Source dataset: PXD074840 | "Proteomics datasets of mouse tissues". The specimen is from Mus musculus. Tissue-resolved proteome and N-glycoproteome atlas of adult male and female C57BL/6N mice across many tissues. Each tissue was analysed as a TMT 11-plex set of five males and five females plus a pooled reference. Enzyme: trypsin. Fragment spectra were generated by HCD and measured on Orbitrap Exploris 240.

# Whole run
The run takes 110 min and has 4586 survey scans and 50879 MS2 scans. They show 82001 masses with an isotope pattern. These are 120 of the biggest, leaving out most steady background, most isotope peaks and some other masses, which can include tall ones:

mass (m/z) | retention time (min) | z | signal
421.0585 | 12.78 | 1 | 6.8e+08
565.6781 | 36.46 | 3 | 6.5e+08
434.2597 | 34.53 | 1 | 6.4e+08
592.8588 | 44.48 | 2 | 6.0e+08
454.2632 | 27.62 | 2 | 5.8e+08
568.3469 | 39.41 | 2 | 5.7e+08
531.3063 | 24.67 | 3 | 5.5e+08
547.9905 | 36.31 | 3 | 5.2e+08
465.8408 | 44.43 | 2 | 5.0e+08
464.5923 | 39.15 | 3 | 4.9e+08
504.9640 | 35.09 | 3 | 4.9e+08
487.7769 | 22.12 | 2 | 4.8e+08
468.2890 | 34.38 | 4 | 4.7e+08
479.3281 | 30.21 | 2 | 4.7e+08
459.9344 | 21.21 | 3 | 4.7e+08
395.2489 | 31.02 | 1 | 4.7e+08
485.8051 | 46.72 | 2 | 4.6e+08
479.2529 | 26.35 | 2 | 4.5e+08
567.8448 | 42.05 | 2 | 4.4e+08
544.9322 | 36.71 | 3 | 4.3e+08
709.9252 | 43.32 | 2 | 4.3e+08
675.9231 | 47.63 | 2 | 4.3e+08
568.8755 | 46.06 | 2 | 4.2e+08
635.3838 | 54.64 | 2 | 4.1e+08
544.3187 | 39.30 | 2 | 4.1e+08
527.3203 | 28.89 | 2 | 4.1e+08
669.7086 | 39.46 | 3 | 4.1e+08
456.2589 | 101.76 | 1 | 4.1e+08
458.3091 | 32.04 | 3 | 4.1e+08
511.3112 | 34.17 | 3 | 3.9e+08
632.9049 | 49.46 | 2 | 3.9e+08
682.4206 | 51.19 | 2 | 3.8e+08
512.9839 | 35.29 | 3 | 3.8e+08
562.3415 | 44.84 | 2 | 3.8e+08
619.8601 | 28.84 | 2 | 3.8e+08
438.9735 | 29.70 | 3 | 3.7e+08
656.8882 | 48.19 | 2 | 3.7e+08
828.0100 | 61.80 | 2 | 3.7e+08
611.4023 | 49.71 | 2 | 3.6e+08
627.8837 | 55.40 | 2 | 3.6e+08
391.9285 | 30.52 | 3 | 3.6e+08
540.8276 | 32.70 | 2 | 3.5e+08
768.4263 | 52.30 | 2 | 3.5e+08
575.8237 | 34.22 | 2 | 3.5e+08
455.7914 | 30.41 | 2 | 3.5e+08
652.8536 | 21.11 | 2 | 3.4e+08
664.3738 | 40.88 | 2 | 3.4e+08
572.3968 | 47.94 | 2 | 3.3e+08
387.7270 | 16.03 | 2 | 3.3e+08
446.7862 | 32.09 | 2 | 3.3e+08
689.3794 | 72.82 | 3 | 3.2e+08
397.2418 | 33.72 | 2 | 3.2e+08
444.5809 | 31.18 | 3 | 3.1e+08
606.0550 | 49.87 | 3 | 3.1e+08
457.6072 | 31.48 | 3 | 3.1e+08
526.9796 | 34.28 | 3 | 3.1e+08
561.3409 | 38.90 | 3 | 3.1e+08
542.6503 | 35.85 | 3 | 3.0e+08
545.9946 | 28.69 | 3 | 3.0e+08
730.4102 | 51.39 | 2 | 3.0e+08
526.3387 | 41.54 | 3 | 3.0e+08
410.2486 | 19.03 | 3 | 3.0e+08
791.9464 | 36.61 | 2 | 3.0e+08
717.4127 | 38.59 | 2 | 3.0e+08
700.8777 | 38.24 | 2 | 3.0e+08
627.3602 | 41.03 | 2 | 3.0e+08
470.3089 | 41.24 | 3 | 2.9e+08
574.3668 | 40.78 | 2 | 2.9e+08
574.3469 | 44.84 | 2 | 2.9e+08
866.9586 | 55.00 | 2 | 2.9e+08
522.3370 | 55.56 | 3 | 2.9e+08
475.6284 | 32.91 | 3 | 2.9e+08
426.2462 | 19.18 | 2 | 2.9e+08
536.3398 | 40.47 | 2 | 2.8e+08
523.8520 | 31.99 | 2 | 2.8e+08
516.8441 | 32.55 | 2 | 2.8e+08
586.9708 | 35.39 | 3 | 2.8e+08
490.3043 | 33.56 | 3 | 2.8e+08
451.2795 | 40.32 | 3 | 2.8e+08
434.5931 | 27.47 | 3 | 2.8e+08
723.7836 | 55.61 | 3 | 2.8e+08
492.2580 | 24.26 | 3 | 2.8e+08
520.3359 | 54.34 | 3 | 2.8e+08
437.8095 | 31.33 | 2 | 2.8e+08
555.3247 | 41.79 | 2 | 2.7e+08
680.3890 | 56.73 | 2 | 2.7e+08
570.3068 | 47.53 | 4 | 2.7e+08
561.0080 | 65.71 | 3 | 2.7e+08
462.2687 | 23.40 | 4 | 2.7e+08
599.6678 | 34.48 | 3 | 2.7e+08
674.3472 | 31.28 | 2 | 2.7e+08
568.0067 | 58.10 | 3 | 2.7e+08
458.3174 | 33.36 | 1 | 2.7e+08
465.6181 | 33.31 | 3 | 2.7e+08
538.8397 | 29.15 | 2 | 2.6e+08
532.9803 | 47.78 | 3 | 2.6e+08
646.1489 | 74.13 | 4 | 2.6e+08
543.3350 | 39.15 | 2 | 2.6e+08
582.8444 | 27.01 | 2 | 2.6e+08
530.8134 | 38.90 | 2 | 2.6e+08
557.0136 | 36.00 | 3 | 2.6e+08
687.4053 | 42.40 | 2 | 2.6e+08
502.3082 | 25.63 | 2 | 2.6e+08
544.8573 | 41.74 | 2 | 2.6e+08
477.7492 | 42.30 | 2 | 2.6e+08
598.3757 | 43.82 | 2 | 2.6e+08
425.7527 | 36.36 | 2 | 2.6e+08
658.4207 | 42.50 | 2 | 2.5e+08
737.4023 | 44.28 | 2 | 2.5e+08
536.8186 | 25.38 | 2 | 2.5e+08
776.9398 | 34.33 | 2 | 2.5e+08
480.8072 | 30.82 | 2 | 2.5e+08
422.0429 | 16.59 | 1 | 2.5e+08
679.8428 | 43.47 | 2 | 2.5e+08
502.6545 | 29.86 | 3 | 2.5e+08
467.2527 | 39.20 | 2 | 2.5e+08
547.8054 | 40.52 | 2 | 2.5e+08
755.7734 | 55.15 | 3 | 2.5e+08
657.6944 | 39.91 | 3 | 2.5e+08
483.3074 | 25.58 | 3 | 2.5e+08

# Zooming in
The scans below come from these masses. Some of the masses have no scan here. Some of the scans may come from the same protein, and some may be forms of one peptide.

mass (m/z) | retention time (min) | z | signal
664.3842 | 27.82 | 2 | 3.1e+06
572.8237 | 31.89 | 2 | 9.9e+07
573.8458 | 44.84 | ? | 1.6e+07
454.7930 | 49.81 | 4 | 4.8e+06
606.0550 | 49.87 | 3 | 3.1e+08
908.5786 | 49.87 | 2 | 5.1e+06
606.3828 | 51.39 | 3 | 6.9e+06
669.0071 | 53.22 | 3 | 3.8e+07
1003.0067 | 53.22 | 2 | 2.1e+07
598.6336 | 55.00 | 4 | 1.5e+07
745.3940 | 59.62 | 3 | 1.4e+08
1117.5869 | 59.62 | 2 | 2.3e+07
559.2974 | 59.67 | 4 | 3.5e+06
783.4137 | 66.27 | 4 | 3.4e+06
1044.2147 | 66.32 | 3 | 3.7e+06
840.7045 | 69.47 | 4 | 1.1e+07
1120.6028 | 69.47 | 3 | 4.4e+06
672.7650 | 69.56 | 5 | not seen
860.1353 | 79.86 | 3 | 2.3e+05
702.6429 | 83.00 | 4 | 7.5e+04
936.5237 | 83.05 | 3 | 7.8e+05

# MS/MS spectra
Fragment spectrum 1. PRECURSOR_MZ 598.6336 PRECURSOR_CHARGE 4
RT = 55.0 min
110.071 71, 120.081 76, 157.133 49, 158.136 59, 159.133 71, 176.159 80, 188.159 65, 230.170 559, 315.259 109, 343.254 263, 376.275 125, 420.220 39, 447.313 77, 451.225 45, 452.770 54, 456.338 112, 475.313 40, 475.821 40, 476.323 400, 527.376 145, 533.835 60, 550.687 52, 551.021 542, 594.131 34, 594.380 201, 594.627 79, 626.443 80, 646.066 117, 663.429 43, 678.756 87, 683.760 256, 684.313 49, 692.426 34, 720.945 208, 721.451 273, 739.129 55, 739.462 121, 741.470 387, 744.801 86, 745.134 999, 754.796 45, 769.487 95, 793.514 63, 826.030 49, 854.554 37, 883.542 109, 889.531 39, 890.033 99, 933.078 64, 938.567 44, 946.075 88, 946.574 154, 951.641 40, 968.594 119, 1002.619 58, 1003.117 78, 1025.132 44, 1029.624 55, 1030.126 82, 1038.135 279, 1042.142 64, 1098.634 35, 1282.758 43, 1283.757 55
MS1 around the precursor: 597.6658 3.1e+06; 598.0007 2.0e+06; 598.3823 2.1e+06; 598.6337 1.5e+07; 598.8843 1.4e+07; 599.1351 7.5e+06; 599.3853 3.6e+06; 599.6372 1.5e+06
Hits:
1. (+229.16)-IIAVDINK(+229.16)DK(+229.16)FAK(+229.16) [98%]
Source protein: Alcohol dehydrogenase 1 (Adh1, P00329)
Fragment assignments: 120.08 [F immonium] | 230.17 [intact tag] | 315.26 [a1+] | 343.25 [b1+] | 376.28 [y1+] | 447.31 [y2+] | 456.34 [b2+] | 475.31 [y6+++] | 476.32 [y4++] | 527.38 [b3+] | 533.84 [y5++] | 551.02 [y8+++] | 594.13 [prec-H2O++++] | 594.38 [y3+] | 626.44 [b4+] | 646.07 [y11+++] | 663.43 [b8++] | 683.76 [y12+++] | 720.95 [b9++] | 721.45 [b9++ 13C] | 741.47 [b5+] | 769.49 [y7++] | 826.03 [y8++] | 854.55 [b6+] | 883.54 [y9++] | 933.08 [y10++] | 951.64 [y4+] | 968.59 [b7+] | 1025.13 [y12++]

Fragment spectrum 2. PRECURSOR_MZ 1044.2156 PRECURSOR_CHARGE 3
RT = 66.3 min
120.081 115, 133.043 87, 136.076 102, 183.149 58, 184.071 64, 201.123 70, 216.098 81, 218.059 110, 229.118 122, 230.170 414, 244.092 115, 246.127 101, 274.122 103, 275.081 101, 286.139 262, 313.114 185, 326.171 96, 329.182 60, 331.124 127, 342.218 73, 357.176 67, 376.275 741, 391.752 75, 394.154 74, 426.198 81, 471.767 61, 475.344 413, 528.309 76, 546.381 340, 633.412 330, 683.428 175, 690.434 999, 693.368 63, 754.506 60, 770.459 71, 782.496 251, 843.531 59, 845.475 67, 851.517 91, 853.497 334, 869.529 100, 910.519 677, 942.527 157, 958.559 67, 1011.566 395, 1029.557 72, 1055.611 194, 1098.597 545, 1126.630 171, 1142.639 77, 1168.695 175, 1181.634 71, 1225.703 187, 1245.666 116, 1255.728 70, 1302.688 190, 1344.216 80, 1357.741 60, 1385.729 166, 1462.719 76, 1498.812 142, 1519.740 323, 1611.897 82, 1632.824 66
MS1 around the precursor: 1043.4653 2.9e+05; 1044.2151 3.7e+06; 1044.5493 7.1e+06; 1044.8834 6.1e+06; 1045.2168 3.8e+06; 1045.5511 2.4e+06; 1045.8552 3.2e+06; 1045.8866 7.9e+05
Hits:
1. IDGASPLDK(+229.16)VC(+57.02)LIGC(+57.02)GFSTGYGSAVK(+229.16) [99%]
Source protein: Alcohol dehydrogenase 1 (Adh1, P00329)
Fragment assignments: 120.08 [F immonium] | 133.04 [C(cam) immonium] | 136.08 [Y immonium] | 201.12 [a2+] | 216.10 [int(GAS)] | 218.06 [int(GC(+57.02))] | 229.12 [b2+] | 230.17 [intact tag] | 244.09 [int(DGA)] | 246.13 [int(C(+57.02)L-CO)] | 274.12 [int(C(+57.02)L)] | 275.08 [int(GC(+57.02)G)] | 286.14 [b3+] | 326.17 [int(PLD)] | 329.18 [a4+] | 331.12 [int(DGAS)] | 357.18 [b4+] | 376.28 [y1+] | 426.20 [b5-H2O+] | 475.34 [y2+] | 546.38 [y3+] | 633.41 [y4+] | 683.43 [int(PLDK(+229.16))] | 690.43 [y5+] | 693.37 [b11++] | 782.50 [int(PLDK(+229.16)V)] | 853.50 [y6+] | 910.52 [y7+] | 942.53 [int(PLDK(+229.16)VC(+57.02))] | 1011.57 [y8+] | 1098.60 [y9+] | 1126.63 [b9+] | 1181.63 [y18++] | 1225.70 [b10+] | 1245.67 [y10+] | 1302.69 [y11+] | 1344.22 [y21++] | 1357.74 [a11+] | 1385.73 [b11+] | 1462.72 [y12+] | 1498.81 [b12+] | 1519.74 [y13+] | 1611.90 [b13+] | 1632.82 [y14+]

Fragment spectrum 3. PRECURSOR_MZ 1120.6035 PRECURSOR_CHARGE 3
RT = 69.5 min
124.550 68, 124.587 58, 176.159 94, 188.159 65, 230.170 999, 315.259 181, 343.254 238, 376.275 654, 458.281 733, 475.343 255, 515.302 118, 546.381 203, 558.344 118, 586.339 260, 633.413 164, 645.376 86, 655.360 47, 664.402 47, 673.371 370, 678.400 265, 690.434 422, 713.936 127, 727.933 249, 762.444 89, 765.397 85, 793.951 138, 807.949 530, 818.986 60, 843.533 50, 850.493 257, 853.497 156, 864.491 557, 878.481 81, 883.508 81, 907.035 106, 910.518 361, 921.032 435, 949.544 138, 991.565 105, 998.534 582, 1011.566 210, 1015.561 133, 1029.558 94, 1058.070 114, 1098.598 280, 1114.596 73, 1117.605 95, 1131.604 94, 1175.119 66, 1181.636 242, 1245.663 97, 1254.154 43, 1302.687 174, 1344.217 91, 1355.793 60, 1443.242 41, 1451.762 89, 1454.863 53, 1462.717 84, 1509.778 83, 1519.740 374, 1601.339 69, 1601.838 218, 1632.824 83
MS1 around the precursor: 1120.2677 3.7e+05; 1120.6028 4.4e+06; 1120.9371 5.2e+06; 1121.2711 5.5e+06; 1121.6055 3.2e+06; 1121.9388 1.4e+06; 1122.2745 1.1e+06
Compared with scan 2, the neutral mass is about 229.16 Da heavier. Recurring here: scan 2's y9+, y10+, y11+, y12+, y13+, y14+, y18++ and y21++. Moved by the same mass: that scan's b2+ to 458.28, b3+ to 515.30, b4+ to 586.34, b9+ to 1355.79, b10+ to 1454.86.
Hits:
1. (+229.16)-IDGASPLDK(+229.16)VC(+57.02)LIGC(+57.02)GFSTGYGSAVK(+229.16) [99%]
Source protein: Alcohol dehydrogenase 1 (Adh1, P00329)
Fragment assignments: 230.17 [intact tag] | 315.26 [a1+] | 343.25 [b1+] | 376.28 [y1+] | 458.28 [b2+] | 475.34 [y2+] | 515.30 [b3+] | 546.38 [y3+] | 558.34 [a4+] | 586.34 [b4+] | 633.41 [y4+] | 645.38 [a5+] | 655.36 [b5-H2O+] | 673.37 [b5+] | 678.40 [b9++] | 690.43 [y5+] | 727.93 [b10++] | 807.95 [b11++] | 853.50 [y6+] | 864.49 [b12++] | 883.51 [b7+] | 910.52 [y7+] | 921.03 [b13++] | 949.54 [b14++] | 998.53 [b8+] | 1011.57 [y8+] | 1029.56 [b15++] | 1058.07 [b16++] | 1098.60 [y9+] | 1114.60 [prec-H2O+++] | 1131.60 [b17++] | 1175.12 [b18++] | 1181.64 [y18++] | 1245.66 [y10+] | 1254.15 [b20++] | 1302.69 [y11+] | 1344.22 [y21++] | 1355.79 [b9+] | 1443.24 [b24++] | 1451.76 [y24++] | 1454.86 [b10+] | 1462.72 [y12+] | 1519.74 [y13+] | 1632.82 [y14+]

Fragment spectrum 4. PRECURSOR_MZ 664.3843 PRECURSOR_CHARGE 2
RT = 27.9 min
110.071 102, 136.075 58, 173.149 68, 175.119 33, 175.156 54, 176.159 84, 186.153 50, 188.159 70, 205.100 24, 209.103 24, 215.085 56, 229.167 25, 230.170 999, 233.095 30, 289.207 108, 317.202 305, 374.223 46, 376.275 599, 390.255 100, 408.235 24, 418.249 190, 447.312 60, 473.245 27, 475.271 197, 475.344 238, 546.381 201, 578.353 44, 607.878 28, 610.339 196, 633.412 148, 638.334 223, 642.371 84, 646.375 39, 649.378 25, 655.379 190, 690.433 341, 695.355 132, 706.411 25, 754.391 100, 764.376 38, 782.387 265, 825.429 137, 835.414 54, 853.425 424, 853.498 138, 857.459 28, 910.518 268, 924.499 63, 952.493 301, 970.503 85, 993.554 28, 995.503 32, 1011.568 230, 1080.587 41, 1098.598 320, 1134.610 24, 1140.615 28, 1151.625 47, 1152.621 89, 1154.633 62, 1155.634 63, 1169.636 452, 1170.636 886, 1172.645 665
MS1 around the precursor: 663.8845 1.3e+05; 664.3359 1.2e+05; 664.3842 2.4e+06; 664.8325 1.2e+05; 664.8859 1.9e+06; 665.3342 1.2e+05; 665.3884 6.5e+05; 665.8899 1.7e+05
Against scan 2, this peptide measures about 1802.87 Da lighter. Recurring here: scan 2's y1+, y2+, y3+, y4+, y5+, y6+, y7+ and y8+.
Hits:
1. (+229.16)-STGYGSAVK(+229.16) [99%]
Source protein: Alcohol dehydrogenase 1 (Adh1, P00329)
Fragment assignments: 136.08 [Y immonium] | 230.17 [intact tag] | 289.21 [a1+] | 317.20 [b1+] | 376.28 [y1+] | 390.26 [a2+] | 418.25 [b2+] | 475.27 [b3+] | 475.34 [y2+] | 546.38 [y3+] | 610.34 [a4+] | 633.41 [y4+] | 638.33 [b4+] | 655.38 [prec-H2O++] | 690.43 [y5+] | 695.36 [b5+] | 754.39 [a6+] | 764.38 [b6-H2O+] | 782.39 [b6+] | 825.43 [a7+] | 835.41 [b7-H2O+] | 853.43 [b7+] | 853.50 [y6+] | 910.52 [y7+] | 924.50 [a8+] | 952.49 [b8+] | 993.55 [y8-H2O+] | 1011.57 [y8+]

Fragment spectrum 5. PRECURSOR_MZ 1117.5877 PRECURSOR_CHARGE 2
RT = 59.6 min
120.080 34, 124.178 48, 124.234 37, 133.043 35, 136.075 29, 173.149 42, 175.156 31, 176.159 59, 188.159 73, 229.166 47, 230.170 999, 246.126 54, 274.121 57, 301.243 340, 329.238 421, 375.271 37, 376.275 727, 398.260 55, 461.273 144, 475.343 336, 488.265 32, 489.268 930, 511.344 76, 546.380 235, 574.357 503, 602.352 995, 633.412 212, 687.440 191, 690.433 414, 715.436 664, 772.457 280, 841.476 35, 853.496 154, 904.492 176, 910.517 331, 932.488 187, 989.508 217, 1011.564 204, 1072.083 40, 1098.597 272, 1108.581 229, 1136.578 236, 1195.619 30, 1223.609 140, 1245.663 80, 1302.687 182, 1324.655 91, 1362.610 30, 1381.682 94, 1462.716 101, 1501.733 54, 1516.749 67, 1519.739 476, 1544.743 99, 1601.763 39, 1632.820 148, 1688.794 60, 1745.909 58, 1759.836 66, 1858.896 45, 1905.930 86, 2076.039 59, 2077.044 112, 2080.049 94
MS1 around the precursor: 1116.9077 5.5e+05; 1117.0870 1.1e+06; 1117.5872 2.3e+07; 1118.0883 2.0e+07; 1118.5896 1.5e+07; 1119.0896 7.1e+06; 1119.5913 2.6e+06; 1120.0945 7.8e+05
Compared with scan 2, the neutral mass is about 896.46 Da lighter. The peaks in common include scan 2's y7+, y8+, y9+, y10+, y11+, y12+, y13+ and y14+. Shifted by that mass: that scan's b10+ to 329.24 (b1+ here), b11+ to 489.27 (b2+ here), b12+ to 602.35 (b3+ here), b13+ to 715.44 (b4+ here).
Hits:
1. (+229.16)-VC(+57.02)LIGC(+57.02)GFSTGYGSAVK(+229.16) [99%]
Source protein: Alcohol dehydrogenase 1 (Adh1, P00329)
Fragment assignments: 120.08 [F immonium] | 133.04 [C(cam) immonium] | 136.08 [Y immonium] | 230.17 [intact tag] | 246.13 [int(C(+57.02)L-CO)] | 274.12 [int(C(+57.02)L)] | 301.24 [a1+] | 329.24 [b1+] | 376.28 [y1+] | 461.27 [a2+] | 475.34 [y2+] | 489.27 [b2+] | 546.38 [y3+] | 574.36 [a3+] | 602.35 [b3+] | 633.41 [y4+] | 687.44 [a4+] | 690.43 [y5+] | 715.44 [b4+] | 772.46 [b5+] | 853.50 [y6+] | 904.49 [a6+] | 910.52 [y7+] | 932.49 [b6+] | 989.51 [b7+] | 1011.56 [y8+] | 1098.60 [y9+] | 1108.58 [prec-H2O++] | 1136.58 [b8+] | 1195.62 [a9+] | 1223.61 [b9+] | 1245.66 [y10+] | 1302.69 [y11+] | 1324.66 [b10+] | 1381.68 [b11+] | 1462.72 [y12+] | 1501.73 [y13-H2O+] | 1516.75 [a12+] | 1519.74 [y13+] | 1544.74 [b12+] | 1601.76 [b13+] | 1632.82 [y14+] | 1688.79 [b14+] | 1745.91 [y15+] | 1759.84 [b15+] | 1858.90 [b16+] | 1905.93 [y16+]

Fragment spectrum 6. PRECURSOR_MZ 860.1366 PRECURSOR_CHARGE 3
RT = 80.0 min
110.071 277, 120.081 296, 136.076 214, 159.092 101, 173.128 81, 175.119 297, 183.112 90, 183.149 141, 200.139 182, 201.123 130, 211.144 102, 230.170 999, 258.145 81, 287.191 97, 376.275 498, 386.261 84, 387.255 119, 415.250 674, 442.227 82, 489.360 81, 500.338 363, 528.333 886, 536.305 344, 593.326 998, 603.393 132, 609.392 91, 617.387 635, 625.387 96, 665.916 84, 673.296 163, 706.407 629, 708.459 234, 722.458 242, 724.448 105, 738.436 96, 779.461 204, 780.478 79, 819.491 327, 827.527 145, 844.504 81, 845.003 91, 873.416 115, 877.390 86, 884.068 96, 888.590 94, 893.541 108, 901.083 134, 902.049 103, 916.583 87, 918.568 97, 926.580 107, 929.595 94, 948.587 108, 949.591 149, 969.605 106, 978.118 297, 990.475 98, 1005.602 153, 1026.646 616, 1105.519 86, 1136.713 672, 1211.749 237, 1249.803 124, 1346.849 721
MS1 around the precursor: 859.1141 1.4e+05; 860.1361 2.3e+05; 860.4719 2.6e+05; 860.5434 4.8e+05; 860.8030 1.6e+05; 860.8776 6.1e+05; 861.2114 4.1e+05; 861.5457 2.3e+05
Hits:
1. VTPGSTC(+57.02)AVFGLGGVGLSVIIGC(+57.02)K(+229.16) [90%]
Source protein: Alcohol dehydrogenase 1 (Adh1, P00329)
Fragment assignments: 120.08 [F immonium] | 173.13 [a2+] | 183.11 [b2-H2O+] | 201.12 [b2+] | 230.17 [intact tag] | 258.15 [int(GLS)] | 376.28 [y1+] | 442.23 [b5+] | 536.31 [y2+] | 593.33 [y3+] | 706.41 [y4+] | 819.49 [y5+] | 844.50 [y15-H2O++] | 845.00 [y15-H2O++ 13C] | 873.42 [b9+] | 918.57 [y6+] | 1005.60 [y7+]

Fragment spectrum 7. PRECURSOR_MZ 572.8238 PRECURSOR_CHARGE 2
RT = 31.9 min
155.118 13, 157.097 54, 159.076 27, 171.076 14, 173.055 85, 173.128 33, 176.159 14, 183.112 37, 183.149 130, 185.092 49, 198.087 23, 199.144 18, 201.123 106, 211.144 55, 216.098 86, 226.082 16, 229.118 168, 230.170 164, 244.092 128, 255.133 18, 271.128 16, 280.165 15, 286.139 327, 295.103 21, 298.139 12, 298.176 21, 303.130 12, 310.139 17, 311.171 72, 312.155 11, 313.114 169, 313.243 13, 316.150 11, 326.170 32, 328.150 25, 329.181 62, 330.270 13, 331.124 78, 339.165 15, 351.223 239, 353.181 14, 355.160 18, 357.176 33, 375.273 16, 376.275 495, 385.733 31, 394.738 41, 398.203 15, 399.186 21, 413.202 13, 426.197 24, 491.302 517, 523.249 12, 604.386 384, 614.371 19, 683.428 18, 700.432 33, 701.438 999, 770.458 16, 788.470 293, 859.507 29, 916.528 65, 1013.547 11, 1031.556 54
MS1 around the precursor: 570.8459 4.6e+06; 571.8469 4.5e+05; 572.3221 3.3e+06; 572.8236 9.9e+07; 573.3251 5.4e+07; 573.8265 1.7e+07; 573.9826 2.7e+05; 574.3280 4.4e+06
Relative to scan 2, this peptide measures about 1985.99 Da lighter. The peaks in common include scan 2's b2+, b3+, b4+ and y1+. Shifted by that mass, divided by the ion's charge: that scan's y21++ to 351.22 (y4++ here).
Hits:
1. IDGASPLDK(+229.16) [99%]
Source protein: Alcohol dehydrogenase 1 (Adh1, P00329)
Fragment assignments: 157.10 [int(SP-CO)] | 159.08 [int(AS)] | 173.06 [int(DG)] | 183.15 [int(PL-CO)] | 185.09 [int(SP)] | 198.09 [int(GAS-H2O)] | 201.12 [a2+] | 211.14 [int(PL)] | 216.10 [int(GAS)] | 229.12 [b2+] | 230.17 [intact tag] | 244.09 [int(DGA)] | 280.17 [int(SPL-H2O)] | 286.14 [b3+] | 298.18 [int(SPL)] | 326.17 [int(PLD)] | 329.18 [a4+] | 331.12 [int(DGAS)] | 339.17 [b4-H2O+] | 351.22 [y4++] | 357.18 [b4+] | 376.28 [y1+] | 385.73 [y5-H2O++] | 394.74 [y5++] | 413.20 [int(SPLD)] | 426.20 [b5-H2O+] | 491.30 [y2+] | 523.25 [b6-H2O+] | 604.39 [y3+] | 683.43 [y4-H2O+] | 701.44 [y4+] | 770.46 [y5-H2O+] | 788.47 [y5+] | 859.51 [y6+] | 916.53 [y7+] | 1013.55 [y8-H2O+] | 1031.56 [y8+]

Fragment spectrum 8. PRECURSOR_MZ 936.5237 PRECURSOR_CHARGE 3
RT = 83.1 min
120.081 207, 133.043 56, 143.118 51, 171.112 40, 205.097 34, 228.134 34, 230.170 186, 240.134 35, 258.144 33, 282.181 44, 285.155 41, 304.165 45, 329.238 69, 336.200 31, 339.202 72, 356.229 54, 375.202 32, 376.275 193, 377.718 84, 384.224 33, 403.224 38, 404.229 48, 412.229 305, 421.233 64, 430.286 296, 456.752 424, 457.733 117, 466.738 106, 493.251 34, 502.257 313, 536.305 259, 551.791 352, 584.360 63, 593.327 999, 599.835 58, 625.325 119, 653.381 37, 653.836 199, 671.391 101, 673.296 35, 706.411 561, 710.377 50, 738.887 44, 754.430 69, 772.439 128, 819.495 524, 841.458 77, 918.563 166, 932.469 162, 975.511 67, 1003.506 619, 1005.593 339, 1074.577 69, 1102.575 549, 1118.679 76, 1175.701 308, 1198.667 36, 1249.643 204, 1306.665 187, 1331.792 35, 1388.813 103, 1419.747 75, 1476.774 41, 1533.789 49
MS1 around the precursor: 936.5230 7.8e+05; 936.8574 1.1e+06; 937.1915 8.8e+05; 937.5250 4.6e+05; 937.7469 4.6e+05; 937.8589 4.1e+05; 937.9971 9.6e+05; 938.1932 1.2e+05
Relative to scan 6, the neutral mass is about 229.16 Da heavier. Shared peaks include that scan's y1+, y2+, y3+, y4+, y5+, y6+ and y7+. Shifted by that mass: scan 6's b2+ to 430.29, b5+ to 671.39, b9+ to 1102.58.
Hits:
1. (+229.16)-VTPGSTC(+57.02)AVFGLGGVGLSVIIGC(+57.02)K(+229.16) [99%]
Source protein: Alcohol dehydrogenase 1 (Adh1, P00329)
Fragment assignments: 120.08 [F immonium] | 133.04 [C(cam) immonium] | 143.12 [int(AV-CO)] | 171.11 [int(AV)] | 205.10 [int(FG)] | 228.13 [int(GLG)] | 230.17 [intact tag] | 240.13 [int(GLS-H2O)] | 258.14 [int(GLS)] | 285.16 [int(GLGG)] | 304.17 [int(VFG)] | 329.24 [b1+] | 375.20 [int(AVFG)] | 376.28 [y1+] | 430.29 [b2+] | 536.31 [y2+] | 584.36 [b4+] | 593.33 [y3+] | 653.38 [b5-H2O+] | 671.39 [b5+] | 706.41 [y4+] | 754.43 [b6-H2O+] | 772.44 [b6+] | 819.50 [y5+] | 918.56 [y6+] | 932.47 [b7+] | 975.51 [a8+] | 1003.51 [b8+] | 1005.59 [y7+] | 1074.58 [a9+] | 1102.58 [b9+] | 1118.68 [y8+] | 1175.70 [y9+] | 1249.64 [b10+] | 1306.67 [b11+] | 1331.79 [y11+] | 1388.81 [y12+] | 1419.75 [b12+] | 1476.77 [b13+] | 1533.79 [b14+]

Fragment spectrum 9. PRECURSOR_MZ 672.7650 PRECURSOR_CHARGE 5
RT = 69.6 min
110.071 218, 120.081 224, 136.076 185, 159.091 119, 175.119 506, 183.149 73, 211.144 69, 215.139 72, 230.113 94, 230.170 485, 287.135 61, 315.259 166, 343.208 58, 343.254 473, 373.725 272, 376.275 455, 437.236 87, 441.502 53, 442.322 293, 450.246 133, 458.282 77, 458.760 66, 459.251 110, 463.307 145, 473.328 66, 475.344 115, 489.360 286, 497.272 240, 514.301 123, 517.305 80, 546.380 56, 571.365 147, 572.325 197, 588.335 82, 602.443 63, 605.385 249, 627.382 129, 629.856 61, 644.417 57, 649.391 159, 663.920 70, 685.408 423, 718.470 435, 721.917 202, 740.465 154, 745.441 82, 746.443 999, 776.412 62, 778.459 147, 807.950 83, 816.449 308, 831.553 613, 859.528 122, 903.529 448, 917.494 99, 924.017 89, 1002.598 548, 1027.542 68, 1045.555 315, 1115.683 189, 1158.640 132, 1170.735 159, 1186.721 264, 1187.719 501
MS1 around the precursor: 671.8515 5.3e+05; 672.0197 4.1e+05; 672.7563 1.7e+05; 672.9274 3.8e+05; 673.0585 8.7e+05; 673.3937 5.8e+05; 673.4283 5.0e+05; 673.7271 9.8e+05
The same neutral mass as scan 3, at another charge and at about the same time. Recurring here: that scan's b1+, b2+, b11++, y1+, y2+ and y3+.
Hits:
1. (+229.16)-IDGASPLDK(+229.16)VC(+57.02)LIGC(+57.02)GFSTGYGSAVK(+229.16) [60%]
Source protein: Alcohol dehydrogenase 1 (Adh1, P00329), if the peptide is right
Fragment assignments: 120.08 [F immonium] | 136.08 [Y immonium] | 230.17 [intact tag] | 315.26 [a1+] | 343.25 [b1+] | 376.28 [y1+] | 458.28 [b2+] | 475.34 [y2+] | 546.38 [y3+] | 807.95 [b11++]
Probably mixed in: (+229.16)-LVYILPLER, 2+, precursor 672.93. Ions: 175.12 [y1+] | 442.32 [b2+] | 514.30 [y4+] | 605.39 [b3+] | 627.38 [y5+] | 718.47 [b4+] | 740.47 [y6+] | 831.55 [b5+] | 903.53 [y7+] | 1002.60 [y8+] | 1170.74 [b8+]

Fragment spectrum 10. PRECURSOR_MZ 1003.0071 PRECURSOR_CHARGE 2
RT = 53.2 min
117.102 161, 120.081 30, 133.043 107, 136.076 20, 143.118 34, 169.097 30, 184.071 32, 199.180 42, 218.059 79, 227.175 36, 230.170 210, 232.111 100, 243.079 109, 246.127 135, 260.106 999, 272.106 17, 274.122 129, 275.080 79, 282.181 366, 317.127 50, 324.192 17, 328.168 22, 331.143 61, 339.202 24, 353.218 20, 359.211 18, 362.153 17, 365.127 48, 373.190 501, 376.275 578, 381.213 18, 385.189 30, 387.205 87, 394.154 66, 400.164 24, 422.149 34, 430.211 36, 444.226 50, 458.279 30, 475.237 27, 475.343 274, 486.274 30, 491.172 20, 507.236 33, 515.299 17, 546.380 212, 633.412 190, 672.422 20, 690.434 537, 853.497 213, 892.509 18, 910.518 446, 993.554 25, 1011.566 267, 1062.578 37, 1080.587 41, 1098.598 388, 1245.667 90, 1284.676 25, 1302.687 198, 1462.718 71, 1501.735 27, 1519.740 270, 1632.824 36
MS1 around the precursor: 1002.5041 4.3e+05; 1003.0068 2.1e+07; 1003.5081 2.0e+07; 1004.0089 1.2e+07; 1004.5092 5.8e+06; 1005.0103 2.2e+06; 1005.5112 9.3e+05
Compared with scan 5, the neutral mass is about 229.16 Da lighter. Recurring here: scan 5's y7+, y8+, y9+, y10+, y11+, y12+, y13+ and y14+. Shifted by that mass: scan 5's b2+ to 260.11, b3+ to 373.19, b4+ to 486.27.
Hits:
1. VC(+57.02)LIGC(+57.02)GFSTGYGSAVK(+229.16) [99%]
Source protein: Alcohol dehydrogenase 1 (Adh1, P00329)
Fragment assignments: 120.08 [F immonium] | 133.04 [C(cam) immonium] | 136.08 [Y immonium] | 199.18 [int(LI-CO)] | 218.06 [int(GC(+57.02))] | 227.18 [int(LI)] | 230.17 [intact tag] | 232.11 [a2+] | 246.13 [int(C(+57.02)L-CO)] | 260.11 [b2+] | 274.12 [int(C(+57.02)L)] | 275.08 [int(GC(+57.02)G)] | 331.14 [int(IGC(+57.02))] | 365.13 [int(C(+57.02)GF)] | 373.19 [b3+] | 376.28 [y1+] | 387.21 [int(C(+57.02)LI)] | 422.15 [int(GC(+57.02)GF)] | 444.23 [int(C(+57.02)LIG)] | 458.28 [a4+] | 475.34 [y2+] | 486.27 [b4+] | 546.38 [y3+] | 633.41 [y4+] | 672.42 [y5-H2O+] | 690.43 [y5+] | 853.50 [y6+] | 892.51 [y7-H2O+] | 910.52 [y7+] | 993.55 [y8-H2O+] | 1011.57 [y8+] | 1080.59 [y9-H2O+] | 1098.60 [y9+] | 1245.67 [y10+] | 1284.68 [y11-H2O+] | 1302.69 [y11+] | 1462.72 [y12+] | 1501.74 [y13-H2O+] | 1519.74 [y13+] | 1632.82 [y14+]

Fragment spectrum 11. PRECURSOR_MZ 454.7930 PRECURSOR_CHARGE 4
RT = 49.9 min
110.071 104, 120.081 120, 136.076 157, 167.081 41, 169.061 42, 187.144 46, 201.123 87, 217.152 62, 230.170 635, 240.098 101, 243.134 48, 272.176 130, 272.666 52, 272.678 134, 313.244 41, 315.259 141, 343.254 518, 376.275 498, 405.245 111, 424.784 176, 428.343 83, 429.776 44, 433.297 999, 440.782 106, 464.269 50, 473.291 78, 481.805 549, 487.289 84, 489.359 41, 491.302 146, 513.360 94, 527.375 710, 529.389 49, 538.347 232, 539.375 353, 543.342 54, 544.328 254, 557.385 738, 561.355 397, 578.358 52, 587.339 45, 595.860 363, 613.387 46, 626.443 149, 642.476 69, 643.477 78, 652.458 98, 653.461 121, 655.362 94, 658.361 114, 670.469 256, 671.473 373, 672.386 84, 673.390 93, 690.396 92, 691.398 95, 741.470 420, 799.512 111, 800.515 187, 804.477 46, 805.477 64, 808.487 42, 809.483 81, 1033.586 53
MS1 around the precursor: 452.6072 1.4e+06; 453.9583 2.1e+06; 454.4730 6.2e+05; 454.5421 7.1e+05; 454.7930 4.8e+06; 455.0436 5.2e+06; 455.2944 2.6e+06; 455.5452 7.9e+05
Relative to scan 1, the neutral mass is about 575.36 Da lighter. Recurring here: that scan's b1+, b3+, b4+, b5+ and y1+. Shifted by that mass, divided by the ion's charge: scan 1's y7++ to 481.81 (y4++ here), y8++ to 538.35 (y5++ here), y9++ to 595.86 (y6++ here).
Hits:
1. (+229.16)-IIAVDINK(+229.16)DK(+229.16) [80%]
2. (+229.16)-IIGIDINK(+229.16)DK(+229.16) [20%]
The fragments do not clearly separate these candidates.
Source protein: Alcohol dehydrogenase 1 (Adh1, P00329), if the peptide is right
Fragment assignments for the first candidate: 230.17 [intact tag] | 315.26 [a1+] | 343.25 [b1+] | 376.28 [y1+] | 424.78 [y3++] | 428.34 [a2+] | 473.29 [y2-H2O+] | 481.81 [y4++] | 491.30 [y2+] | 527.38 [b3+] | 538.35 [y5++] | 595.86 [y6++] | 626.44 [b4+] | 741.47 [b5+]

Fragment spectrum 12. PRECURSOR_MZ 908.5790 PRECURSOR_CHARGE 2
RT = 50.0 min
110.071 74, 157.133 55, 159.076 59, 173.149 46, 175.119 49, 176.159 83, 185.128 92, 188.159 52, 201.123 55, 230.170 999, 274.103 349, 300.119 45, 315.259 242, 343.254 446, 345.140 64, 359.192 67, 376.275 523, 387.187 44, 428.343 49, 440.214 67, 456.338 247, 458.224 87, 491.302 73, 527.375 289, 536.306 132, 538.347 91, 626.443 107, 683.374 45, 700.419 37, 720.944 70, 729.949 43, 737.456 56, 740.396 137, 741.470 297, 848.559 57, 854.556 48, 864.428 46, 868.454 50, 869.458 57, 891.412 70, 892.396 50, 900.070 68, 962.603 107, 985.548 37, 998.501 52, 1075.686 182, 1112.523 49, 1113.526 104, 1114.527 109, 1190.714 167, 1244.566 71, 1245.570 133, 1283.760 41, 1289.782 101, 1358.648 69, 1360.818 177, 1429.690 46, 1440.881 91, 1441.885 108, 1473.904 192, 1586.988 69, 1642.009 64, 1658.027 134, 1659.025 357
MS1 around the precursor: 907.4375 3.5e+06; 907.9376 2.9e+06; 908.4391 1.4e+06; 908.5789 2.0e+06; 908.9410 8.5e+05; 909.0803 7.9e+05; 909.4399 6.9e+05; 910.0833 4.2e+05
Relative to scan 1, the neutral mass is about 575.36 Da lighter. The peaks in common include that scan's b1+, b2+, b3+, b4+, b5+, b6+, b9++ and y1+. Moved by the same mass, divided by the ion's charge: scan 1's y8++ to 538.35 (y5++ here), y12++ to 737.46 (y9++ here).
Hits:
1. (+229.16)-IIAVDINK(+229.16)DK(+229.16) [99%]
Source protein: Alcohol dehydrogenase 1 (Adh1, P00329)
Fragment assignments: 157.13 [int(IA-CO)] | 185.13 [int(IA)] | 230.17 [intact tag] | 315.26 [a1+] | 343.25 [b1+] | 376.28 [y1+] | 428.34 [a2+] | 456.34 [b2+] | 491.30 [y2+] | 527.38 [b3+] | 538.35 [y5++] | 626.44 [b4+] | 700.42 [int(DINK(+229.16))] | 720.94 [b9++] | 737.46 [y9++] | 741.47 [b5+] | 848.56 [y3+] | 854.56 [b6+] | 900.07 [prec-NH3++] | 962.60 [y4+] | 1075.69 [y5+] | 1190.71 [y6+] | 1289.78 [y7+] | 1360.82 [y8+] | 1440.88 [b9+] | 1441.89 [b9+ 13C] | 1473.90 [y9+]

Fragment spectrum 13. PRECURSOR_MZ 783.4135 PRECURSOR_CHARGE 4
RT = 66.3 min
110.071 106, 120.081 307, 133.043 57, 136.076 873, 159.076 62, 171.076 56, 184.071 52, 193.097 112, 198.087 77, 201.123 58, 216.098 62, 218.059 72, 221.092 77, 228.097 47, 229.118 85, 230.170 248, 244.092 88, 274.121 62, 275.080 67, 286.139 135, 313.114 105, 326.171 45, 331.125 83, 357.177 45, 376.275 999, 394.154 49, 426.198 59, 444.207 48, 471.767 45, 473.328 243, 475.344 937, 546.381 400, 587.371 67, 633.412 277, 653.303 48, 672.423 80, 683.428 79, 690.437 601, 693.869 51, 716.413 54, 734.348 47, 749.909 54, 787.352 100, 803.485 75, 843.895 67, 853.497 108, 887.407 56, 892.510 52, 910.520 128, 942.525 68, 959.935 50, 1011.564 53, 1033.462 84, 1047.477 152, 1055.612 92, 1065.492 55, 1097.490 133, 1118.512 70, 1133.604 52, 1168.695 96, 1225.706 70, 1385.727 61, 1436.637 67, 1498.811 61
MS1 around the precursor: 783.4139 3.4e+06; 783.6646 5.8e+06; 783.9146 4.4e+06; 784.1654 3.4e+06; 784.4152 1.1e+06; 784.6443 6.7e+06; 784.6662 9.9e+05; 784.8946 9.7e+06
The same neutral mass as scan 2, in a different charge state and at about the same time. Recurring here: scan 2's y1+, y2+, y3+, y4+, y5+, y6+, y7+ and y8+.
Hits:
1. IDGASPLDK(+229.16)VC(+57.02)LIGC(+57.02)GFSTGYGSAVK(+229.16) [99%]
Source protein: Alcohol dehydrogenase 1 (Adh1, P00329)
Fragment assignments: 120.08 [F immonium] | 133.04 [C(cam) immonium] | 136.08 [Y immonium] | 159.08 [int(AS)] | 193.10 [int(GY-CO)] | 198.09 [int(GAS-H2O)] | 201.12 [a2+] | 216.10 [int(GAS)] | 218.06 [int(GC(+57.02))] | 221.09 [int(GY)] | 229.12 [b2+] | 230.17 [intact tag] | 244.09 [int(DGA)] | 274.12 [int(C(+57.02)L)] | 275.08 [int(GC(+57.02)G)] | 286.14 [b3+] | 326.17 [int(PLD)] | 331.13 [int(DGAS)] | 357.18 [b4+] | 376.28 [y1+] | 426.20 [b5-H2O+] | 444.21 [b5+] | 475.34 [y2+] | 546.38 [y3+] | 633.41 [y4+] | 672.42 [y5-H2O+] | 683.43 [int(PLDK(+229.16))] | 690.44 [y5+] | 749.91 [b12++] | 853.50 [y6+] | 892.51 [y7-H2O+] | 910.52 [y7+] | 942.53 [int(PLDK(+229.16)VC(+57.02))] | 1011.56 [y8+] | 1225.71 [b10+] | 1385.73 [b11+] | 1498.81 [b12+]

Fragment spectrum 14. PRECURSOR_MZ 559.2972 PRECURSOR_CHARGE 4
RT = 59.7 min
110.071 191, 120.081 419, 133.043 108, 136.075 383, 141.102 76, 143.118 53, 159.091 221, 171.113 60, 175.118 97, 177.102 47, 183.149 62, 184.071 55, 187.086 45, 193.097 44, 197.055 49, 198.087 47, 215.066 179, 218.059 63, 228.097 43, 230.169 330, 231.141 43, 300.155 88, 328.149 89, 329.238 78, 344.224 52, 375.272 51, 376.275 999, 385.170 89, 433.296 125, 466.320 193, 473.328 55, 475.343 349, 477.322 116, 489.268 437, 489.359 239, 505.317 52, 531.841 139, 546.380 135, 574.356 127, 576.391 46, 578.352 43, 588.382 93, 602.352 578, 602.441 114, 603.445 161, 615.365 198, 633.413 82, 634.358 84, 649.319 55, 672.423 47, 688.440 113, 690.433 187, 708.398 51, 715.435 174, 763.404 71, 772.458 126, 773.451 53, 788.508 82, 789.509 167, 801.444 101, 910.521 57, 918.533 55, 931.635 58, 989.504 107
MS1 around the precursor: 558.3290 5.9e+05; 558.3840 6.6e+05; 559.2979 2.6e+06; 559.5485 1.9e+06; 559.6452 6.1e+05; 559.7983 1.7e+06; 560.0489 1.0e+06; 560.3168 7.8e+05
Same neutral mass as scan 5, in a different charge state and at about the same time. The peaks in common include that scan's b5+, b7+, y1+, y2+, y3+, y4+, y5+ and y7+.
Hits:
1. (+229.16)-VC(+57.02)LIGC(+57.02)GFSTGYGSAVK(+229.16) [99%]
Source protein: Alcohol dehydrogenase 1 (Adh1, P00329)
Fragment assignments: 120.08 [F immonium] | 133.04 [C(cam) immonium] | 136.08 [Y immonium] | 143.12 [int(IG-CO)] | 171.11 [int(IG)] | 218.06 [int(GC(+57.02))] | 230.17 [intact tag] | 329.24 [b1+] | 376.28 [y1+] | 475.34 [y2+] | 489.27 [b2+] | 546.38 [y3+] | 574.36 [a3+] | 602.35 [b3+] | 633.41 [y4+] | 672.42 [y5-H2O+] | 690.43 [y5+] | 715.44 [b4+] | 772.46 [b5+] | 910.52 [y7+] | 989.50 [b7+]

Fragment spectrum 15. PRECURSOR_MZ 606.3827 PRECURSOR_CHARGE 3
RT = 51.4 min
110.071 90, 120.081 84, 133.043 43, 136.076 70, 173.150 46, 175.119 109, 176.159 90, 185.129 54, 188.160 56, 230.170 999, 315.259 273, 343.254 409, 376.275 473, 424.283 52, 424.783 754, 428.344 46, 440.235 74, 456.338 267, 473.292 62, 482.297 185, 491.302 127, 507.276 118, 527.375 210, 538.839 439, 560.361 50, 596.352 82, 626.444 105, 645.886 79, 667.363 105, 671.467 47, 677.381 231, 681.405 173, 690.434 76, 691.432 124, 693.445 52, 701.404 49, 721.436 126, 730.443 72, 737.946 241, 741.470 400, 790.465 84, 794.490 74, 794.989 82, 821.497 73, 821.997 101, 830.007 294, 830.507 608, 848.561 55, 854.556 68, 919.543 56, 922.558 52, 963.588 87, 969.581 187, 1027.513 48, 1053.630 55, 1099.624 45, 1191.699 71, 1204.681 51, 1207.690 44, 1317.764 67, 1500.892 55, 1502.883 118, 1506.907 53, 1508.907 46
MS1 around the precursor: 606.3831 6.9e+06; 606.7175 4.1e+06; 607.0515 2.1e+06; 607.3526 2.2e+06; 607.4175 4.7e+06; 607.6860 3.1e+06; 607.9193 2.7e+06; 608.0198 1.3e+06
Against scan 12, the neutral mass is about 0.98 Da heavier. The peaks in common include that scan's b2+, b3+, b4+, b5+, b6+, y1+, y2+ and y3+. Moved by the same mass, divided by the ion's charge: that scan's b9++ to 721.44, y4+ to 963.59, y5++ to 538.84, y6+ to 1191.70, y9++ to 737.95.
Hits:
1. (+229.16)-IIAVDIN(+0.98)K(+229.16)DK(+229.16) [99%]
Source protein: Alcohol dehydrogenase 1 (Adh1, P00329)
Fragment assignments: 185.13 [int(IA)] | 230.17 [intact tag] | 315.26 [a1+] | 343.25 [b1+] | 376.28 [y1+] | 424.78 [y3++] | 428.34 [a2+] | 456.34 [b2+] | 473.29 [y2-H2O+] | 482.30 [y4++] | 491.30 [y2+] | 527.38 [b3+] | 538.84 [y5++] | 596.35 [y6++] | 626.44 [b4+] | 645.89 [y7++] | 681.41 [y8++] | 701.40 [int(DIN(+0.98)K(+229.16))] | 721.44 [b9++] | 737.95 [y9++] | 741.47 [b5+] | 848.56 [y3+] | 854.56 [b6+] | 963.59 [y4+] | 969.58 [b7+] | 1191.70 [y6+]

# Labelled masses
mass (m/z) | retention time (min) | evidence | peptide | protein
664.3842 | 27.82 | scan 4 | (+229.16)-STGYGSAVK(+229.16) | Adh1
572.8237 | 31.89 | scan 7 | IDGASPLDK(+229.16) | Adh1
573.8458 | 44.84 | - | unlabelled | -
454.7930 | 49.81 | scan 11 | (+229.16)-IIAVDINK(+229.16)DK(+229.16) (uncertain) | Adh1, if the peptide is right
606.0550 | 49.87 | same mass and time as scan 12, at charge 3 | (+229.16)-IIAVDINK(+229.16)DK(+229.16) | Adh1
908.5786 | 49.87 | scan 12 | (+229.16)-IIAVDINK(+229.16)DK(+229.16) | Adh1
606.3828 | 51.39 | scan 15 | (+229.16)-IIAVDIN(+0.98)K(+229.16)DK(+229.16) | Adh1
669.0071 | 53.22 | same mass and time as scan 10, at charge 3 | VC(+57.02)LIGC(+57.02)GFSTGYGSAVK(+229.16) | Adh1
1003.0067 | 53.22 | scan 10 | VC(+57.02)LIGC(+57.02)GFSTGYGSAVK(+229.16) | Adh1
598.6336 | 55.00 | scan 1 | (+229.16)-IIAVDINK(+229.16)DK(+229.16)FAK(+229.16) | Adh1
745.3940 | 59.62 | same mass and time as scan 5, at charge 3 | (+229.16)-VC(+57.02)LIGC(+57.02)GFSTGYGSAVK(+229.16) | Adh1
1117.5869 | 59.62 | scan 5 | (+229.16)-VC(+57.02)LIGC(+57.02)GFSTGYGSAVK(+229.16) | Adh1
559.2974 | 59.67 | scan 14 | (+229.16)-VC(+57.02)LIGC(+57.02)GFSTGYGSAVK(+229.16) | Adh1
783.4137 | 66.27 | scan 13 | IDGASPLDK(+229.16)VC(+57.02)LIGC(+57.02)GFSTGYGSAVK(+229.16) | Adh1
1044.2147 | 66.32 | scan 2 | IDGASPLDK(+229.16)VC(+57.02)LIGC(+57.02)GFSTGYGSAVK(+229.16) | Adh1
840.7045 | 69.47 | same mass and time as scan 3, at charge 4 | (+229.16)-IDGASPLDK(+229.16)VC(+57.02)LIGC(+57.02)GFSTGYGSAVK(+229.16) | Adh1
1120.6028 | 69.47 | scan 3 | (+229.16)-IDGASPLDK(+229.16)VC(+57.02)LIGC(+57.02)GFSTGYGSAVK(+229.16) | Adh1
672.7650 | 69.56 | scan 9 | (+229.16)-IDGASPLDK(+229.16)VC(+57.02)LIGC(+57.02)GFSTGYGSAVK(+229.16) (uncertain) | Adh1, if the peptide is right
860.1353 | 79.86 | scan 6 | VTPGSTC(+57.02)AVFGLGGVGLSVIIGC(+57.02)K(+229.16) | Adh1
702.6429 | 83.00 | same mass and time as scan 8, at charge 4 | (+229.16)-VTPGSTC(+57.02)AVFGLGGVGLSVIIGC(+57.02)K(+229.16) | Adh1
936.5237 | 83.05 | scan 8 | (+229.16)-VTPGSTC(+57.02)AVFGLGGVGLSVIIGC(+57.02)K(+229.16) | Adh1

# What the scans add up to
- Scans 1, 2, 3, 4, 5, 6, 7, 8, 10, 12, 13, 14 and 15: 7 peptides of Alcohol dehydrogenase 1 (Adh1, P00329). These scans cover residues 161-186, 190-213 and 220-232 of its 375 residues. Scans 9 and 11 may belong here too.